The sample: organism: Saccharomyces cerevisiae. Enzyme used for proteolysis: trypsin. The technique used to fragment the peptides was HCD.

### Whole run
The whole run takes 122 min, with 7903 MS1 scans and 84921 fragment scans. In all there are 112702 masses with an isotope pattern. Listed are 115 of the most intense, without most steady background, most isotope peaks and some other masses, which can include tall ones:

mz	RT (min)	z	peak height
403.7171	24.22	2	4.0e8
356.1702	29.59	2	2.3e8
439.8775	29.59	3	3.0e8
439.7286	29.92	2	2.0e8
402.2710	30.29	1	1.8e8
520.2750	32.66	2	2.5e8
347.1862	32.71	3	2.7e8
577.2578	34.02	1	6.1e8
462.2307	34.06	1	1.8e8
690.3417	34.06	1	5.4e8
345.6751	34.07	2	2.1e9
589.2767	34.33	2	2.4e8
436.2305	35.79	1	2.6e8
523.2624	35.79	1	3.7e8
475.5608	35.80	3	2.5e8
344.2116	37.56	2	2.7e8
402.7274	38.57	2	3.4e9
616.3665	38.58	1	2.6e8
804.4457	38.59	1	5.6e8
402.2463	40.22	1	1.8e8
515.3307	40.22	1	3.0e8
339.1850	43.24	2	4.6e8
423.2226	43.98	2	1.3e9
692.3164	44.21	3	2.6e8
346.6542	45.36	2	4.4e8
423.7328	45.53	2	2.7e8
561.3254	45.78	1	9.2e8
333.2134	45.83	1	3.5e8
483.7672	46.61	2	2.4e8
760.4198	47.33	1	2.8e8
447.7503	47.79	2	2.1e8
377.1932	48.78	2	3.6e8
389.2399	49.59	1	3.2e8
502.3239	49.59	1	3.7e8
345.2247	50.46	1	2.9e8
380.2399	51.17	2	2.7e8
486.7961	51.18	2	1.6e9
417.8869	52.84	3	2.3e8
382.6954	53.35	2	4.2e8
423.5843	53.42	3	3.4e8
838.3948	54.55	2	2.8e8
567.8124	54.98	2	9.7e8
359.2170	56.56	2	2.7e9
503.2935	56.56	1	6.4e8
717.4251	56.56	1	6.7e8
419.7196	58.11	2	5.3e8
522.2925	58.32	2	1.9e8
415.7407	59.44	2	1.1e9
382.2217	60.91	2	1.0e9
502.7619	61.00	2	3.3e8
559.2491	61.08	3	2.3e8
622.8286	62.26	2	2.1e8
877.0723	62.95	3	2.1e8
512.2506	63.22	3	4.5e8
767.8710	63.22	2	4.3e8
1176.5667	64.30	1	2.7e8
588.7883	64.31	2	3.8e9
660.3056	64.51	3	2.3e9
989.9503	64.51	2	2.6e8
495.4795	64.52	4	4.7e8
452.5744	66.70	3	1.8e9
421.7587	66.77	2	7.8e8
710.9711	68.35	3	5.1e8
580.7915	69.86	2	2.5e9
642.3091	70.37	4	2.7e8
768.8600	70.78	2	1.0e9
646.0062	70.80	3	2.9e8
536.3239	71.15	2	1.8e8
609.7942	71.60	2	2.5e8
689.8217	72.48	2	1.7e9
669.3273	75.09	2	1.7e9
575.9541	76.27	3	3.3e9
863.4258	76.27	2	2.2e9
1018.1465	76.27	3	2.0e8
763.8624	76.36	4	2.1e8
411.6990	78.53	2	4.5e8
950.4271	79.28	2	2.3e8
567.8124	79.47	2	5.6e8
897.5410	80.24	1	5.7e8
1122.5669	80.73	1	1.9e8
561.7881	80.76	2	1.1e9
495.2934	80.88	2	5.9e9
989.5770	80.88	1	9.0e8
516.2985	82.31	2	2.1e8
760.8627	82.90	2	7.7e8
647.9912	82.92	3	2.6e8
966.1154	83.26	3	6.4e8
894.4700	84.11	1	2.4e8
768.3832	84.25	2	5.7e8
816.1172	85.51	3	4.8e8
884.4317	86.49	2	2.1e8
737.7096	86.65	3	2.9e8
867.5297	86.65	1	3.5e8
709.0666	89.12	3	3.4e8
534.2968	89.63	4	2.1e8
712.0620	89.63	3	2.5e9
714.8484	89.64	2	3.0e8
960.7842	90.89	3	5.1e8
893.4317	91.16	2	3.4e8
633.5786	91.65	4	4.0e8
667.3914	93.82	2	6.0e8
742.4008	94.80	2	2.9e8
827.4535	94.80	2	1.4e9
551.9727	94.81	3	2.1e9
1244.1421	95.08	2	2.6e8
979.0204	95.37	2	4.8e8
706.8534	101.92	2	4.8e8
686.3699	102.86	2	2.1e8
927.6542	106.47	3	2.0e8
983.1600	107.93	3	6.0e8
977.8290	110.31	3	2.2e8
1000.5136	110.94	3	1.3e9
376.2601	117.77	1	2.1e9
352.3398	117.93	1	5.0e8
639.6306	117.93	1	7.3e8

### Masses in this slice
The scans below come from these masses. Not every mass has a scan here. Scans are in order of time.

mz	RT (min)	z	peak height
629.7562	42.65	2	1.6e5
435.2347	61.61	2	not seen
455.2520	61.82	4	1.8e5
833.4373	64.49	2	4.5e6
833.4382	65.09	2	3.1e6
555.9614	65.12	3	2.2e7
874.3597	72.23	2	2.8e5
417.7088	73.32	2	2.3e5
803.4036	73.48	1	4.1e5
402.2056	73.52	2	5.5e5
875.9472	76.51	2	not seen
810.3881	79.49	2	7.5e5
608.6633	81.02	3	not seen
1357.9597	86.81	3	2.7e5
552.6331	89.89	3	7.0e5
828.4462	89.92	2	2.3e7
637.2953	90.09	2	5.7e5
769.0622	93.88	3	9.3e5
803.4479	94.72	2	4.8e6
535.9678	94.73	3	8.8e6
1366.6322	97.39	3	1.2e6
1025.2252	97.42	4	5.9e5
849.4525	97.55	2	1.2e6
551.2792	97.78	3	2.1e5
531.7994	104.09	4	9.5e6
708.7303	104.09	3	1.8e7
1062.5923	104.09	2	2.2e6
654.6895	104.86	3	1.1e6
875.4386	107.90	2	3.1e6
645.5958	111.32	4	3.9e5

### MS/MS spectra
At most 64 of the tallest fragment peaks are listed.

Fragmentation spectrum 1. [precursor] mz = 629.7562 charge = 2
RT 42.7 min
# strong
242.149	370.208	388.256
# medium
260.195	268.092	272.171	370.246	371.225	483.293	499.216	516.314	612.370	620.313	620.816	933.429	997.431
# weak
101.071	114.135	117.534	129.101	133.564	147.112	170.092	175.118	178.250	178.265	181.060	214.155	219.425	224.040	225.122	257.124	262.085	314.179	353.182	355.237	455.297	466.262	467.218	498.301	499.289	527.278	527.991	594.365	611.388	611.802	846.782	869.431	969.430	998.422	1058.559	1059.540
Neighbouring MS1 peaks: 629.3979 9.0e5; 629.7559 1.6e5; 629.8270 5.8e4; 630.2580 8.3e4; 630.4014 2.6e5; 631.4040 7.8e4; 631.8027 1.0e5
Peak annotations: -
Suggested sequence: unknown

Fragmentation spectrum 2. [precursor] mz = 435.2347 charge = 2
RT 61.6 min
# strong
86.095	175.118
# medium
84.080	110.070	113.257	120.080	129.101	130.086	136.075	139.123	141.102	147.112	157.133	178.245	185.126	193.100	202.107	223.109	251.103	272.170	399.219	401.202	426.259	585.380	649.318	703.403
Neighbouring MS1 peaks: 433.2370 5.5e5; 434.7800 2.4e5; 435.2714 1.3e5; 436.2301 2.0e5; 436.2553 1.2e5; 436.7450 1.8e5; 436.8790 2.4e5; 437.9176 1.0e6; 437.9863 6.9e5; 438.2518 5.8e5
Peak annotations: -
Suggested sequence: no reliable match

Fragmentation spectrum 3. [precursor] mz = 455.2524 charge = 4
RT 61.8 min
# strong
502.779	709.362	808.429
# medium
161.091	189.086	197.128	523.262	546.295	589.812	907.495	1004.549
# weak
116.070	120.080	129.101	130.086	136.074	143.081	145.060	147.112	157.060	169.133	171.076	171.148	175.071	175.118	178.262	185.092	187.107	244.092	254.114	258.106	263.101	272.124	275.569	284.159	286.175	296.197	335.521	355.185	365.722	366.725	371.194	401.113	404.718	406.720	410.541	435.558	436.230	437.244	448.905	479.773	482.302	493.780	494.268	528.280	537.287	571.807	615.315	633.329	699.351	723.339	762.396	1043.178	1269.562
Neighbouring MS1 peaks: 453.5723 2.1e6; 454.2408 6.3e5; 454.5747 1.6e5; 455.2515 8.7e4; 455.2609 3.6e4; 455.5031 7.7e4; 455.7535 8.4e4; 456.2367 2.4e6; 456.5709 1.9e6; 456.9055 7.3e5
Peak annotations: y1 +K = 147.11, y8^2+ = 406.72, b6 = 709.36, b6^2+ = 355.19, b7 +V = 808.43, b7^2+ = 404.72, b8 +V = 907.50, y1-18 = 129.10, y1-17 = 130.09, y2-17 = 187.11
Suggested sequence: EKSHINVVVIGHVDSGK
Certainty: 0.90

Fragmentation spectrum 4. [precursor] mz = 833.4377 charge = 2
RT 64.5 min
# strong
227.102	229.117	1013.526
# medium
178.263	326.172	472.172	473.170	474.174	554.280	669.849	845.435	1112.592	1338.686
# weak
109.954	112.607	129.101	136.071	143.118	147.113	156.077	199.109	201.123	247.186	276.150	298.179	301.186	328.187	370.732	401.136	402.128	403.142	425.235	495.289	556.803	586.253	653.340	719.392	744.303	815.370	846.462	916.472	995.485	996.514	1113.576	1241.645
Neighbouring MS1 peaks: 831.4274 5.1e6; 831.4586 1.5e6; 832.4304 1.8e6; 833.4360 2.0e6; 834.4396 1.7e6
Peak annotations: y1 +K = 147.11, y2 +E = 276.15, y7 = 845.44, y8 +A = 916.47, y9 +P = 1013.53, y10 +V = 1112.59, y10^2+ = 556.80, y11 +E = 1241.65, y12 +P = 1338.69, y12^2+ = 669.85, y13^2+ +V = 719.39, b2 +VE = 229.12, b3 +V = 328.19, b4 +P = 425.24, b5 +E = 554.28, b6 +V = 653.34, y1-18 = 129.10, a2 = 201.12, PT internal = 199.11, PE internal = 227.10, EVP internal = 326.17, PAPTK internal = 495.29
Suggested sequence: VEVPEVPAPTKNEEK
Certainty: 0.99

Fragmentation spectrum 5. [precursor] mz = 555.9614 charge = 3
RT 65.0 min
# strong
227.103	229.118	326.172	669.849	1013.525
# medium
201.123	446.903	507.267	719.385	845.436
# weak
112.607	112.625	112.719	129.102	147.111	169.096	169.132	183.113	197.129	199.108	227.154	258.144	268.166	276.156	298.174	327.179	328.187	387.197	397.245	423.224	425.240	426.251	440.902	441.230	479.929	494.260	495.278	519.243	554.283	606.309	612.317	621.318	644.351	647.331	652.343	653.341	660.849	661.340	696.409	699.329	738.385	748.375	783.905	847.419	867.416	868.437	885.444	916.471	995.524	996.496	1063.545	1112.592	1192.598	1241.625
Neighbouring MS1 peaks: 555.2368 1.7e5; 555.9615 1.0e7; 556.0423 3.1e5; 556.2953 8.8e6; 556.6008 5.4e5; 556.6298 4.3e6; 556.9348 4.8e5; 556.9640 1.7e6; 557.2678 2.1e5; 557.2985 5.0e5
Same neutral mass as scan 4, in a different charge state and at about the same time. The peaks in common include that scan's y2, y7, y8, y9, y10, y11, y12^2+ and y13^2+.
Peak annotations: y1 +K = 147.11, y2 +E = 276.16, y4 +NE = 519.24, y5 +K = 647.33, y6 +T = 748.38, y7 +P = 845.44, y7^2+ = 423.22, y8 +A = 916.47, y9 +P = 1013.53, y9^2+ = 507.27, y10 +V = 1112.59, y11 +E = 1241.63, y11^2+ = 621.32, y12^2+ +P = 669.85, y12^3+ = 446.90, y13^2+ +V = 719.39, y14^2+ +E = 783.91, b2 +VE = 229.12, b3 +V = 328.19, b4 +P = 425.24, b5 +E = 554.28, b6 +V = 653.34, y1-18 = 129.10, y2-18 = 258.14, y9-18 = 995.52, y9-17 = 996.50, y11-18^2+ = 612.32, y12-18^2+ = 660.85, y12-17^2+ = 661.34, a2 = 201.12, a4 = 397.25, PA internal = 169.10, VP-28 internal = 169.13, VP internal = 197.13, PT internal = 199.11, PE internal = 227.10, VPA internal = 268.17, EVP internal = 326.17, PEVPA internal = 494.26, PTKNEE internal = 699.33
Suggested sequence: VEVPEVPAPTKNEEK
Certainty: 0.99

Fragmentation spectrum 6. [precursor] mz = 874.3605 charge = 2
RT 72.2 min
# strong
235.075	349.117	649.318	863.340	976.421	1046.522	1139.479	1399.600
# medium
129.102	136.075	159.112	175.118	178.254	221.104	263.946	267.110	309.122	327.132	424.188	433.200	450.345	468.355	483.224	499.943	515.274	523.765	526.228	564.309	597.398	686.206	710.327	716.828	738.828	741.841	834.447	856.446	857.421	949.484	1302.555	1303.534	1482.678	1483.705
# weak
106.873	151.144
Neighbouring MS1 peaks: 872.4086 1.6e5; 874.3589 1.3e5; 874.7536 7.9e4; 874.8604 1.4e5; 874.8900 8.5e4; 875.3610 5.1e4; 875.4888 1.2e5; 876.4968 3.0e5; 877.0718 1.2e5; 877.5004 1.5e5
Peak annotations: y1 +R = 175.12, y3 +EE = 433.20, y7 = 863.34, y8 +L = 976.42, y9 +Y = 1139.48, y10 +Y = 1302.56, y11 +P = 1399.60, b2 +M[+15.9949]S = 235.08, b3 +N = 349.12, PYY internal = 424.19, imm Y = 136.08
Suggested sequence: M[+15.9949]SNPYYLGEEDEER
Certainty: 0.99

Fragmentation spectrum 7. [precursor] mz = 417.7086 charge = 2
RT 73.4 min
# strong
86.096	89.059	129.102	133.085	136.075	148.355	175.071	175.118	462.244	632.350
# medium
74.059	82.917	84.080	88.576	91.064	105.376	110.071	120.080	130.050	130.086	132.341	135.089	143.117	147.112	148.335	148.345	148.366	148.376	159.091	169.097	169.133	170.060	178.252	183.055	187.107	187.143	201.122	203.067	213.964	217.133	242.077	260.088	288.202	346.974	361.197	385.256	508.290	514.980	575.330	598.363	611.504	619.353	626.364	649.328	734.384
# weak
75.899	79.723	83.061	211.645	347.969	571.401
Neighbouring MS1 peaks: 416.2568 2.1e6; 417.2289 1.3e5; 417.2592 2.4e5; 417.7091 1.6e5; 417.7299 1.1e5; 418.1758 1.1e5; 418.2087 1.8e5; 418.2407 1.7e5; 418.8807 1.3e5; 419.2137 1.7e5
Peak annotations: y1 +R = 175.12, y2 +W = 361.20, y3 +T = 462.24, y4 +L = 575.33, y5 +G = 632.35, b2 +DS = 203.07, b3 +G = 260.09, b3-18 = 242.08, a2 = 175.07, imm T = 74.06, imm L/I = 86.10, imm W = 159.09
Suggested sequence: DSGLTWR
Certainty: 0.95

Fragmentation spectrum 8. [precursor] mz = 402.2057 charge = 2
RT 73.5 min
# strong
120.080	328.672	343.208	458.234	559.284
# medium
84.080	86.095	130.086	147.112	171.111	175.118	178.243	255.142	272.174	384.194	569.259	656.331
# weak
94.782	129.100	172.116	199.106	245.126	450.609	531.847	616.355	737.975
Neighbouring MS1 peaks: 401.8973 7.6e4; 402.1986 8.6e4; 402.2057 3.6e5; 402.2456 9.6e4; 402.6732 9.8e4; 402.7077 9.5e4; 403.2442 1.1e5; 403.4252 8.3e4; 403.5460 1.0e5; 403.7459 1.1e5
Peak annotations: y1 +R = 175.12, y2 +P = 272.17, y3 +A = 343.21, y4 +D = 458.23, y5 +T = 559.28, y6 +P = 656.33, y6^2+ = 328.67, b2 +FP = 245.13, y2-17 = 255.14, PT-28 internal = 171.11, PT internal = 199.11, imm F = 120.08
Suggested sequence: FPTDAPR
Certainty: 0.99

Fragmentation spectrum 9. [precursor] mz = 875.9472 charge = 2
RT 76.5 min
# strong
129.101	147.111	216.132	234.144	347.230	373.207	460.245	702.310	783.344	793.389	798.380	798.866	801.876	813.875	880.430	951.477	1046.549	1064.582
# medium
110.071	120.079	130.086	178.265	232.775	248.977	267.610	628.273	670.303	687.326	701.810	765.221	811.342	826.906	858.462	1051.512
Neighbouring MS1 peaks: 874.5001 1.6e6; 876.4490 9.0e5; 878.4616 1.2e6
Peak annotations: y1 +K = 147.11, y3 +PE = 373.21, y4 +S = 460.25, y8 = 880.43, y9 +A = 951.48, y10 +I = 1064.58, b2 +SK = 216.13, b6 = 687.33, y1-18 = 129.10, y1-17 = 130.09, y10-18 = 1046.55, b6-17 = 670.30
Suggested sequence: SKEDNLIASGYLSPEK
Certainty: 0.90

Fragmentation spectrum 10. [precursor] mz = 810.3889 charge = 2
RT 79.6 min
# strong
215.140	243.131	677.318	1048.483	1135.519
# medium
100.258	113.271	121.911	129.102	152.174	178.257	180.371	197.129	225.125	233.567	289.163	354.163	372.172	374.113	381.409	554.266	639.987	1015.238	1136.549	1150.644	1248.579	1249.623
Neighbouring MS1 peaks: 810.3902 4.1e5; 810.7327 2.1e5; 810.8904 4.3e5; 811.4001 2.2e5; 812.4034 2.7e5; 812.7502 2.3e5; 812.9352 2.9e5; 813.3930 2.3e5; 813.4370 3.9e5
Peak annotations: y2 +NR = 289.16, y9 = 1048.48, y10 +S = 1135.52, y11 +I = 1248.58, b2 +EL = 243.13, b3 +E = 372.17, b2-18 = 225.13, b3-18 = 354.16, a2 = 215.14
Suggested sequence: ELEISGNSIC[+71.0371]VDNR
Certainty: 0.90

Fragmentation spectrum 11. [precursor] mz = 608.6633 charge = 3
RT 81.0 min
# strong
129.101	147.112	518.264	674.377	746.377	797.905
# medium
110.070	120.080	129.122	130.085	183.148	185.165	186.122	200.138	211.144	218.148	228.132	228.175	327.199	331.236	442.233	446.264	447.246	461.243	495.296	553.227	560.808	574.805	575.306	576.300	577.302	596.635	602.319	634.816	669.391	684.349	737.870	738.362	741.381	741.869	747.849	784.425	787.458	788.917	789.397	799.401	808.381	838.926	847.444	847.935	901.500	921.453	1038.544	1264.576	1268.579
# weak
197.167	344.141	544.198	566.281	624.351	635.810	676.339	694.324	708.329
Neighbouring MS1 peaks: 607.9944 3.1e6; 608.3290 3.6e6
Peak annotations: y1 +K = 147.11, y2 +A = 218.15, y3 +L = 331.24, y13^2+ = 741.38, y14^2+ +I = 797.91, y1-18 = 129.10, y1-17 = 130.09, y2-18 = 200.14, y7-17 = 784.43, y14-18^2+ = 788.92, y14-17^2+ = 789.40, b13-18^2+ = 738.36, imm H = 110.07
Suggested sequence: KTIHVMPDTPEIMLAK
Certainty: 0.55

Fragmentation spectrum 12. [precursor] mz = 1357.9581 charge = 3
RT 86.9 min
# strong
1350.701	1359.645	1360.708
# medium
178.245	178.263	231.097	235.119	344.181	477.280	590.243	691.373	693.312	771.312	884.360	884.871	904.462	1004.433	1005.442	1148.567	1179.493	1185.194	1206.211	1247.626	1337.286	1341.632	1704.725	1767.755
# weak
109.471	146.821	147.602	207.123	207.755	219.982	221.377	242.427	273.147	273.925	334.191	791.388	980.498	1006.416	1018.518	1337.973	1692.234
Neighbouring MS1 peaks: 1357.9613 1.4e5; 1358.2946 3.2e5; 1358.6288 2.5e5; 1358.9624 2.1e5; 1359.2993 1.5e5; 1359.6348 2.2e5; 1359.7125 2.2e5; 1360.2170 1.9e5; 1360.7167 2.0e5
Peak annotations: y10 = 1004.43, y14^2+ = 771.31, y16 +PE = 1767.76, y16^2+ = 884.36, b2 +TE = 231.10, b3 +I = 344.18, b6 +LPH = 691.37, b10 = 1148.57, b11 +V = 1247.63, b12 +L = 1360.71, PAEYE internal = 590.24, y10 isotope = 1005.44
Suggested sequence: TEILPHVNDEVLPAEYELNQPEPEHC[+71.0371]PGPESDM[+15.9949]AGK
Certainty: 0.90

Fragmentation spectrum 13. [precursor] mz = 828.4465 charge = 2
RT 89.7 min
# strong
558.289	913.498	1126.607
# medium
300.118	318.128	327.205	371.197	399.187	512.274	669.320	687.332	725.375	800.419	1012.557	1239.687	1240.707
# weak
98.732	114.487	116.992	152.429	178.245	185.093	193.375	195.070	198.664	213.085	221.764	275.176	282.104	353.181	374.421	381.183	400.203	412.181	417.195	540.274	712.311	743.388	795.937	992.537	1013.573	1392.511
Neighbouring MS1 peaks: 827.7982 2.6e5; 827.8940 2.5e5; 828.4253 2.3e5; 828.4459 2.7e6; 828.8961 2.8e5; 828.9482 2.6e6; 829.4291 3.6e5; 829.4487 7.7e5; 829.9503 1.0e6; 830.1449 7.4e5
Peak annotations: y2 +QK = 275.18, y5 +PGE = 558.29, y6 +E = 687.33, y7 +I = 800.42, y8 +I = 913.50, y9 +V = 1012.56, y10 +N = 1126.61, y11 +I = 1239.69, b3 +ETS = 318.13, b4 +V = 417.20, b7 +INV = 743.39, y5-18 = 540.27, y6-18 = 669.32, b2-18 = 213.09, b3-18 = 300.12, b4-18 = 399.19, b5-18 = 512.27, b7-18 = 725.38, PGEQ internal = 412.18
Suggested sequence: ETSVINVIIEPGEQK
Certainty: 0.99

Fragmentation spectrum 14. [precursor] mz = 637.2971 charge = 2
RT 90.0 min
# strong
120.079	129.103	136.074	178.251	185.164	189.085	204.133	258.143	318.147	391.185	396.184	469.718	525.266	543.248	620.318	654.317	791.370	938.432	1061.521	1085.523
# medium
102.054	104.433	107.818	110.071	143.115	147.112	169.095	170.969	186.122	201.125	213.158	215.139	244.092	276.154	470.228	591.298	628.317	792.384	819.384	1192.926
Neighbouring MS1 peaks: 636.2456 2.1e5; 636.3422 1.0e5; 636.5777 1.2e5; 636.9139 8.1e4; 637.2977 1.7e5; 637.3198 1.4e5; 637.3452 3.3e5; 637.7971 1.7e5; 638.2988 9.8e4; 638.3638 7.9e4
Peak annotations: y1 +K = 147.11, y2 +G = 204.13, y5 +TGY = 525.27, y7 +HE = 791.37, y7^2+ = 396.18, y8 +F = 938.43, y8^2+ = 469.72, y9^2+ +F = 543.25, b2 +ST = 189.09, y1-18 = 129.10, y2-18 = 186.12, b3-18 = 318.15, imm E = 102.05, imm H = 110.07, imm F = 120.08, imm Y = 136.07
Suggested sequence: STFFHETGYGK
Certainty: 0.99

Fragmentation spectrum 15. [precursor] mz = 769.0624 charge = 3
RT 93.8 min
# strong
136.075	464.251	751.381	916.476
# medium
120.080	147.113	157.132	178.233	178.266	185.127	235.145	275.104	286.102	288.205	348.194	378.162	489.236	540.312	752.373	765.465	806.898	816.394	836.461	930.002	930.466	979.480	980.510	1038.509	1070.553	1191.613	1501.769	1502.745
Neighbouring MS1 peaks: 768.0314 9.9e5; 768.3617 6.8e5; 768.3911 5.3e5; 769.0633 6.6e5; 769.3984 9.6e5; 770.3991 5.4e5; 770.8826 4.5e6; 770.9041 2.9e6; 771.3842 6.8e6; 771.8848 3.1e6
Peak annotations: y1 +K = 147.11, y4 +GPY = 464.25, y10 = 1191.61, y13 +PNV = 1501.77, y13^2+ = 751.38, y17^2+ = 979.48, b2 +AI = 185.13, b3 +Y = 348.19, y14-18^2+ = 806.90, a2 = 157.13, imm Y = 136.08
Suggested sequence: AIYVDLEPNVIDEVRN[+0.9840]GPYK
Certainty: 0.70

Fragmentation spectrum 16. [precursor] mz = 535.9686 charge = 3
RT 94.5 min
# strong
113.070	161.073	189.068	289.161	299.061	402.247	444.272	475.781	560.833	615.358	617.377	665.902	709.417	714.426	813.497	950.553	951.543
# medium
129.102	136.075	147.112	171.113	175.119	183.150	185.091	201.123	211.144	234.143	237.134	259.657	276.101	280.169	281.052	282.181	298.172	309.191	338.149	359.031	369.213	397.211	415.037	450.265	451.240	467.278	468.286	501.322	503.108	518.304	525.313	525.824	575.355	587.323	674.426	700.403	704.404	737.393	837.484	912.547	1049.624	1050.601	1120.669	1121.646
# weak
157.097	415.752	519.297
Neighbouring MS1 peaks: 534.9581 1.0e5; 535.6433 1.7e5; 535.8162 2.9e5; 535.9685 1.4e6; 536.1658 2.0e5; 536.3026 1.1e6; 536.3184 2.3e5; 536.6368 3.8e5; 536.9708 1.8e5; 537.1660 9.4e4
Peak annotations: y1 +R = 175.12, y3 +GG = 289.16, y4 +L = 402.25, y6 +NV = 615.36, y7 +V = 714.43, y8 +V = 813.50, y9 +H = 950.55, y9^2+ = 475.78, y10 +V = 1049.62, y10^2+ = 525.31, y11 +A = 1120.67, y11^2+ = 560.83, y12^2+ +L = 617.38, y13^2+ +P = 665.90, y13^3+ = 444.27, y14^2+ +S = 709.42, b2 +GM = 189.07, b3 +S = 276.10, b8^2+ = 397.21, a2 = 161.07, SP-28 internal = 157.10, AV internal = 171.11, PL-28 internal = 183.15, SP internal = 185.09, PL internal = 211.14, VH internal = 237.13, PLA internal = 282.18, SPLA internal = 369.21
Suggested sequence: GMSPLAVHVVNVLGGR
Certainty: 0.99

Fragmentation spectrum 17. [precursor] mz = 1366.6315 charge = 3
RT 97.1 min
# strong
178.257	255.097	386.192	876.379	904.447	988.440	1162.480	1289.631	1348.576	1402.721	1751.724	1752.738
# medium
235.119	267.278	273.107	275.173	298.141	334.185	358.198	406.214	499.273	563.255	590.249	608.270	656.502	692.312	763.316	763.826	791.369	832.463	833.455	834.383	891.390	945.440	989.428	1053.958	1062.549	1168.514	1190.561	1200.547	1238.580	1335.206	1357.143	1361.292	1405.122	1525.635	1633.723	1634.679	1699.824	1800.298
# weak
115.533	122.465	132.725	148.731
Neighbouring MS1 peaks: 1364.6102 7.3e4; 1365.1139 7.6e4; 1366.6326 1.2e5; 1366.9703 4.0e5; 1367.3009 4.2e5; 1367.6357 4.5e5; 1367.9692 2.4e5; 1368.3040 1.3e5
Peak annotations: y3 +AGK = 275.17, y4 +M = 406.21, y6 +SD = 608.27, y9 +GPE = 891.39, y10 +P = 988.44, y11 +C[+71.0371] = 1162.48, y14 +PEH = 1525.64, y14^2+ = 763.32, y16 +PE = 1751.72, y16^2+ = 876.38, y19^2+ +LNQ = 1053.96, y24^2+ = 1348.58, y25^2+ +L = 1405.12, y29^2+ = 1633.72, y32^2+ +PHV = 1800.30, b2 +[+42.0106]-TE = 273.11, b3 +I = 386.19, b4 +L = 499.27, b7 +PHV = 832.46, b10 +NDE = 1190.56, b11 +V = 1289.63, b12 +L = 1402.72, b15 +PAE = 1699.82, y6-18 = 590.25, b2-18 = 255.10, a3 = 358.20, PH internal = 235.12, PAE internal = 298.14, PHV internal = 334.19, PHVND internal = 563.26, y16 isotope = 1752.74
Suggested sequence: [+42.0106]-TEILPHVNDEVLPAEYELNQPEPEHC[+71.0371]PGPESDMAGK
Certainty: 0.90

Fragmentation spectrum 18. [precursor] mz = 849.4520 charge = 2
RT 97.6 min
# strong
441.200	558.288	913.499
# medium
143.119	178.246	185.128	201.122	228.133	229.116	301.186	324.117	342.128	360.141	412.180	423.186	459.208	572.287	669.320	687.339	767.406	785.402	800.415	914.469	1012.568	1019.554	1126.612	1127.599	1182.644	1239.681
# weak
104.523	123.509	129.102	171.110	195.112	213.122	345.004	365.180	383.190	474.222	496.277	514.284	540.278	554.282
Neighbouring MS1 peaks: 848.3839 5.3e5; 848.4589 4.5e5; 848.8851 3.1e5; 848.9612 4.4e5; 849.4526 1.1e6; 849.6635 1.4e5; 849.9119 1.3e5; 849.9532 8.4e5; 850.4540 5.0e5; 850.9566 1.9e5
Against scan 13, this peptide measures about 42.01 Da heavier. Shared peaks include scan 13's y5, y7, y8, y9 and y10. Shifted by that mass: scan 13's b3 to 360.14, b4 to 459.21, b7 to 785.40.
Peak annotations: y5 = 558.29, y7 +IE = 800.42, y8 +I = 913.50, y9 +V = 1012.57, y10 +N = 1126.61, b3 +[+42.0106]-ETS = 360.14, b4 +V = 459.21, b5 +I = 572.29, b7 +NV = 785.40, y1-18 = 129.10, y5-18 = 540.28, b3-18 = 342.13, b4-18 = 441.20, b5-18 = 554.28, IN internal = 228.13, PGEQ internal = 412.18
Suggested sequence: [+42.0106]-ETSVINVIIEPGEQK
Certainty: 0.80

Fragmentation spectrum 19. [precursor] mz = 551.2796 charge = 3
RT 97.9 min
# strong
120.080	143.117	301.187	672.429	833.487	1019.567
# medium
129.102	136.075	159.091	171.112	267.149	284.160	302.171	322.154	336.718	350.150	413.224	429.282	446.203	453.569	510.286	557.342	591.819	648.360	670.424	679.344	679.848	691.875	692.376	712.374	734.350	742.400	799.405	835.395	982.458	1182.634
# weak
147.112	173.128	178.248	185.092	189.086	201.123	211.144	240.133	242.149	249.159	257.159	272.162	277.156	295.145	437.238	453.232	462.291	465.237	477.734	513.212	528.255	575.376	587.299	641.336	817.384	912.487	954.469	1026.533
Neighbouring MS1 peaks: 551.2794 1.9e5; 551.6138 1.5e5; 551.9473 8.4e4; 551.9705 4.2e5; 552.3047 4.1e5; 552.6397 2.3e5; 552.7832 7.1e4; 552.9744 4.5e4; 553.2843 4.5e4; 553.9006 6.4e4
Peak annotations: y3 +HTR = 413.22, y4 +D = 528.26, y5 +I = 641.34, y6 +A = 712.37, y7 +S = 799.41, y8 +I = 912.49, y9 +N = 1026.53, y10^2+ +F = 587.30, y12^2+ +PS = 679.34, y12^3+ = 453.23, b2 +FF = 295.15, a2 = 267.15, imm F = 120.08, y12^3+ isotope = 453.57, y12^2+ isotope = 679.85
Suggested sequence: FFPSFNISAIDHTR
Certainty: 0.99

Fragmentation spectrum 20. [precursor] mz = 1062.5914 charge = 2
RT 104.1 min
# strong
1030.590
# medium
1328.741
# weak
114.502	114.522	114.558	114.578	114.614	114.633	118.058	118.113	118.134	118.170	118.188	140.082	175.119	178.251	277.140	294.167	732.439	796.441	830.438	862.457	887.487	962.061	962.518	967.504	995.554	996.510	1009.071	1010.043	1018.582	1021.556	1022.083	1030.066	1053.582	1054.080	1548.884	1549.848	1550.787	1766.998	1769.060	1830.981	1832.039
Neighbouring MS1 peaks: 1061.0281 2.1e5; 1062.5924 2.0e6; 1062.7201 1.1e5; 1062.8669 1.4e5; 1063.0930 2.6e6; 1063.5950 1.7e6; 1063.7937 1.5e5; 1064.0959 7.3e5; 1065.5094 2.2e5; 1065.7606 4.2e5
Peak annotations: y1 +R = 175.12, y6 = 796.44, y14 = 1549.85, b2 +HR = 294.17, b13 = 1328.74, b16^2+ +TFM[+15.9949] = 862.46, y6-64 = 732.44, b2-17 = 277.14, parent-64^2+ = 1030.59, parent-18^2+ = 1053.58, parent-17^2+ = 1054.08
Suggested sequence: HRPIALGVQGLADTFM[+15.9949]LLR
Certainty: 0.90

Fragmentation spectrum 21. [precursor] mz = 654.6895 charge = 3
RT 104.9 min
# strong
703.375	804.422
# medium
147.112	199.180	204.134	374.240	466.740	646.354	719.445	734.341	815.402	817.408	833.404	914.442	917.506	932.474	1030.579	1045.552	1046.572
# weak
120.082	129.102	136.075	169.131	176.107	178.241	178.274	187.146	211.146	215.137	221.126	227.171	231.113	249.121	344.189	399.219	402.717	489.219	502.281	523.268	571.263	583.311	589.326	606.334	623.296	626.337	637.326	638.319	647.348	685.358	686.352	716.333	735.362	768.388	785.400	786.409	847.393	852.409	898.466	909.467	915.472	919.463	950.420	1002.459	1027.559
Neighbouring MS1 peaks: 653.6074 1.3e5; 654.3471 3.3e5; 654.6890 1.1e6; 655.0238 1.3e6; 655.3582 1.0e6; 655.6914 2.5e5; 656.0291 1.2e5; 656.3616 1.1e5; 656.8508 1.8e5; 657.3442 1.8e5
Peak annotations: y1 +K = 147.11, y2 +G = 204.13, y4 +GL = 374.24, y6 +SQ = 589.33, y7 +G = 646.35, y8 +G = 703.38, y9 +T = 804.42, y9^2+ = 402.72, y10 +I = 917.51, y11 +L = 1030.58, b2 +FT = 249.12, b6 = 734.34, b7 +V = 833.40, b8 +V = 932.47, b9 +L = 1045.55, y1-18 = 129.10, y8-18 = 685.36, y8-17 = 686.35, y9-18 = 786.41, b2-18 = 231.11, b6-18 = 716.33, b7-18 = 815.40, b9-18 = 1027.56, a2 = 221.13, imm F = 120.08
Suggested sequence: FTLEDQVVLITGGSQGLGK
Certainty: 0.99

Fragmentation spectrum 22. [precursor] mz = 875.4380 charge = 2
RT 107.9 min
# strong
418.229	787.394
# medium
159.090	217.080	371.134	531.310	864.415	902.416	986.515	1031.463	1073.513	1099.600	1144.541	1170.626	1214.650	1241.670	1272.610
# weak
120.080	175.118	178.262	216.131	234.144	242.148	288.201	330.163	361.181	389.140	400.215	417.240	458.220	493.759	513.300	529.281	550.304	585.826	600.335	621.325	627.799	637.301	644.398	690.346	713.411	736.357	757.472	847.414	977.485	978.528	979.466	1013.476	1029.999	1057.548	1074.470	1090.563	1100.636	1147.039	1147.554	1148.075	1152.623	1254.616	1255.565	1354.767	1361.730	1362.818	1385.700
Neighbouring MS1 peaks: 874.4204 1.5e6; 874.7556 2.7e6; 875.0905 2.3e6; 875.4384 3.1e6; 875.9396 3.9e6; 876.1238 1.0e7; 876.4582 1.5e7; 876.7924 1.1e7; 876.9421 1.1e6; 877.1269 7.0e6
Peak annotations: y2 +SK = 234.14, y4 +PS = 418.23, y5 +L = 531.31, y6 +L = 644.40, y7 +I = 757.47, y10 +DDL = 1100.64, y11 +N = 1214.65, y12 +F = 1361.73, b3 +DSW = 389.14, y2-18 = 216.13, y4-18 = 400.22, y5-18 = 513.30, b3-18 = 371.13, imm F = 120.08, imm W = 159.09
Suggested sequence: DSWFNDDLILLPSSK
Certainty: 0.99

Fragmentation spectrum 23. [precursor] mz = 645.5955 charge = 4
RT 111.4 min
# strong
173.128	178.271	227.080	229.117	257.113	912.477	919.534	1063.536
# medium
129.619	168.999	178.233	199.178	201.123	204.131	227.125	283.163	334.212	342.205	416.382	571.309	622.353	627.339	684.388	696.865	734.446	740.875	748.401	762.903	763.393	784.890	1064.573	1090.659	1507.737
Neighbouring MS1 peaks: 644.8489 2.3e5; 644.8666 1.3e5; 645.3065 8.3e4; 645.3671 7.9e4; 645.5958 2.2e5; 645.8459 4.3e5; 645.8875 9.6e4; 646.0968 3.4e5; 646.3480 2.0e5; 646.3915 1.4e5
Peak annotations: -
Suggested sequence: no peptide assigned

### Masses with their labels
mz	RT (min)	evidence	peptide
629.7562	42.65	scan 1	unknown
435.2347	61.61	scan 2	unknown
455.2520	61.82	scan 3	EKSHINVVVIGHVDSGK
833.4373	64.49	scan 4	VEVPEVPAPTKNEEK
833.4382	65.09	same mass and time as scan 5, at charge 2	VEVPEVPAPTKNEEK
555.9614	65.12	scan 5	VEVPEVPAPTKNEEK
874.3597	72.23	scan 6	M[+15.9949]SNPYYLGEEDEER
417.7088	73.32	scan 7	DSGLTWR
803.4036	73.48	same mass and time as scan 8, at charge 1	FPTDAPR
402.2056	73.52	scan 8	FPTDAPR
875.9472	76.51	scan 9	SKEDNLIASGYLSPEK
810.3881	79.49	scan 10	ELEISGNSIC[+71.0371]VDNR
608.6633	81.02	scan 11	KTIHVMPDTPEIMLAK (uncertain)
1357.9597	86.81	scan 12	TEILPHVNDEVLPAEYELNQPEPEHC[+71.0371]PGPESDM[+15.9949]AGK
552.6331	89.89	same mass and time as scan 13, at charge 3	ETSVINVIIEPGEQK
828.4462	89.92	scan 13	ETSVINVIIEPGEQK
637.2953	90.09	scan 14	STFFHETGYGK
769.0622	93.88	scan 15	AIYVDLEPNVIDEVRN[+0.9840]GPYK (uncertain)
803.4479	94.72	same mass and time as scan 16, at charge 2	GMSPLAVHVVNVLGGR
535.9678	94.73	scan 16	GMSPLAVHVVNVLGGR
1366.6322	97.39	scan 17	[+42.0106]-TEILPHVNDEVLPAEYELNQPEPEHC[+71.0371]PGPESDMAGK
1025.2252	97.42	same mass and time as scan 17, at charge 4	[+42.0106]-TEILPHVNDEVLPAEYELNQPEPEHC[+71.0371]PGPESDMAGK
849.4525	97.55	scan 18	[+42.0106]-ETSVINVIIEPGEQK (uncertain)
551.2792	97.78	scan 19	FFPSFNISAIDHTR
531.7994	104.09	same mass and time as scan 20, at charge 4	HRPIALGVQGLADTFM[+15.9949]LLR
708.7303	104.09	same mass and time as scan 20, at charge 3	HRPIALGVQGLADTFM[+15.9949]LLR
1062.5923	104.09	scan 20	HRPIALGVQGLADTFM[+15.9949]LLR
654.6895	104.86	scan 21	FTLEDQVVLITGGSQGLGK
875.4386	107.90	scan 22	DSWFNDDLILLPSSK
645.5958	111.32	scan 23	unknown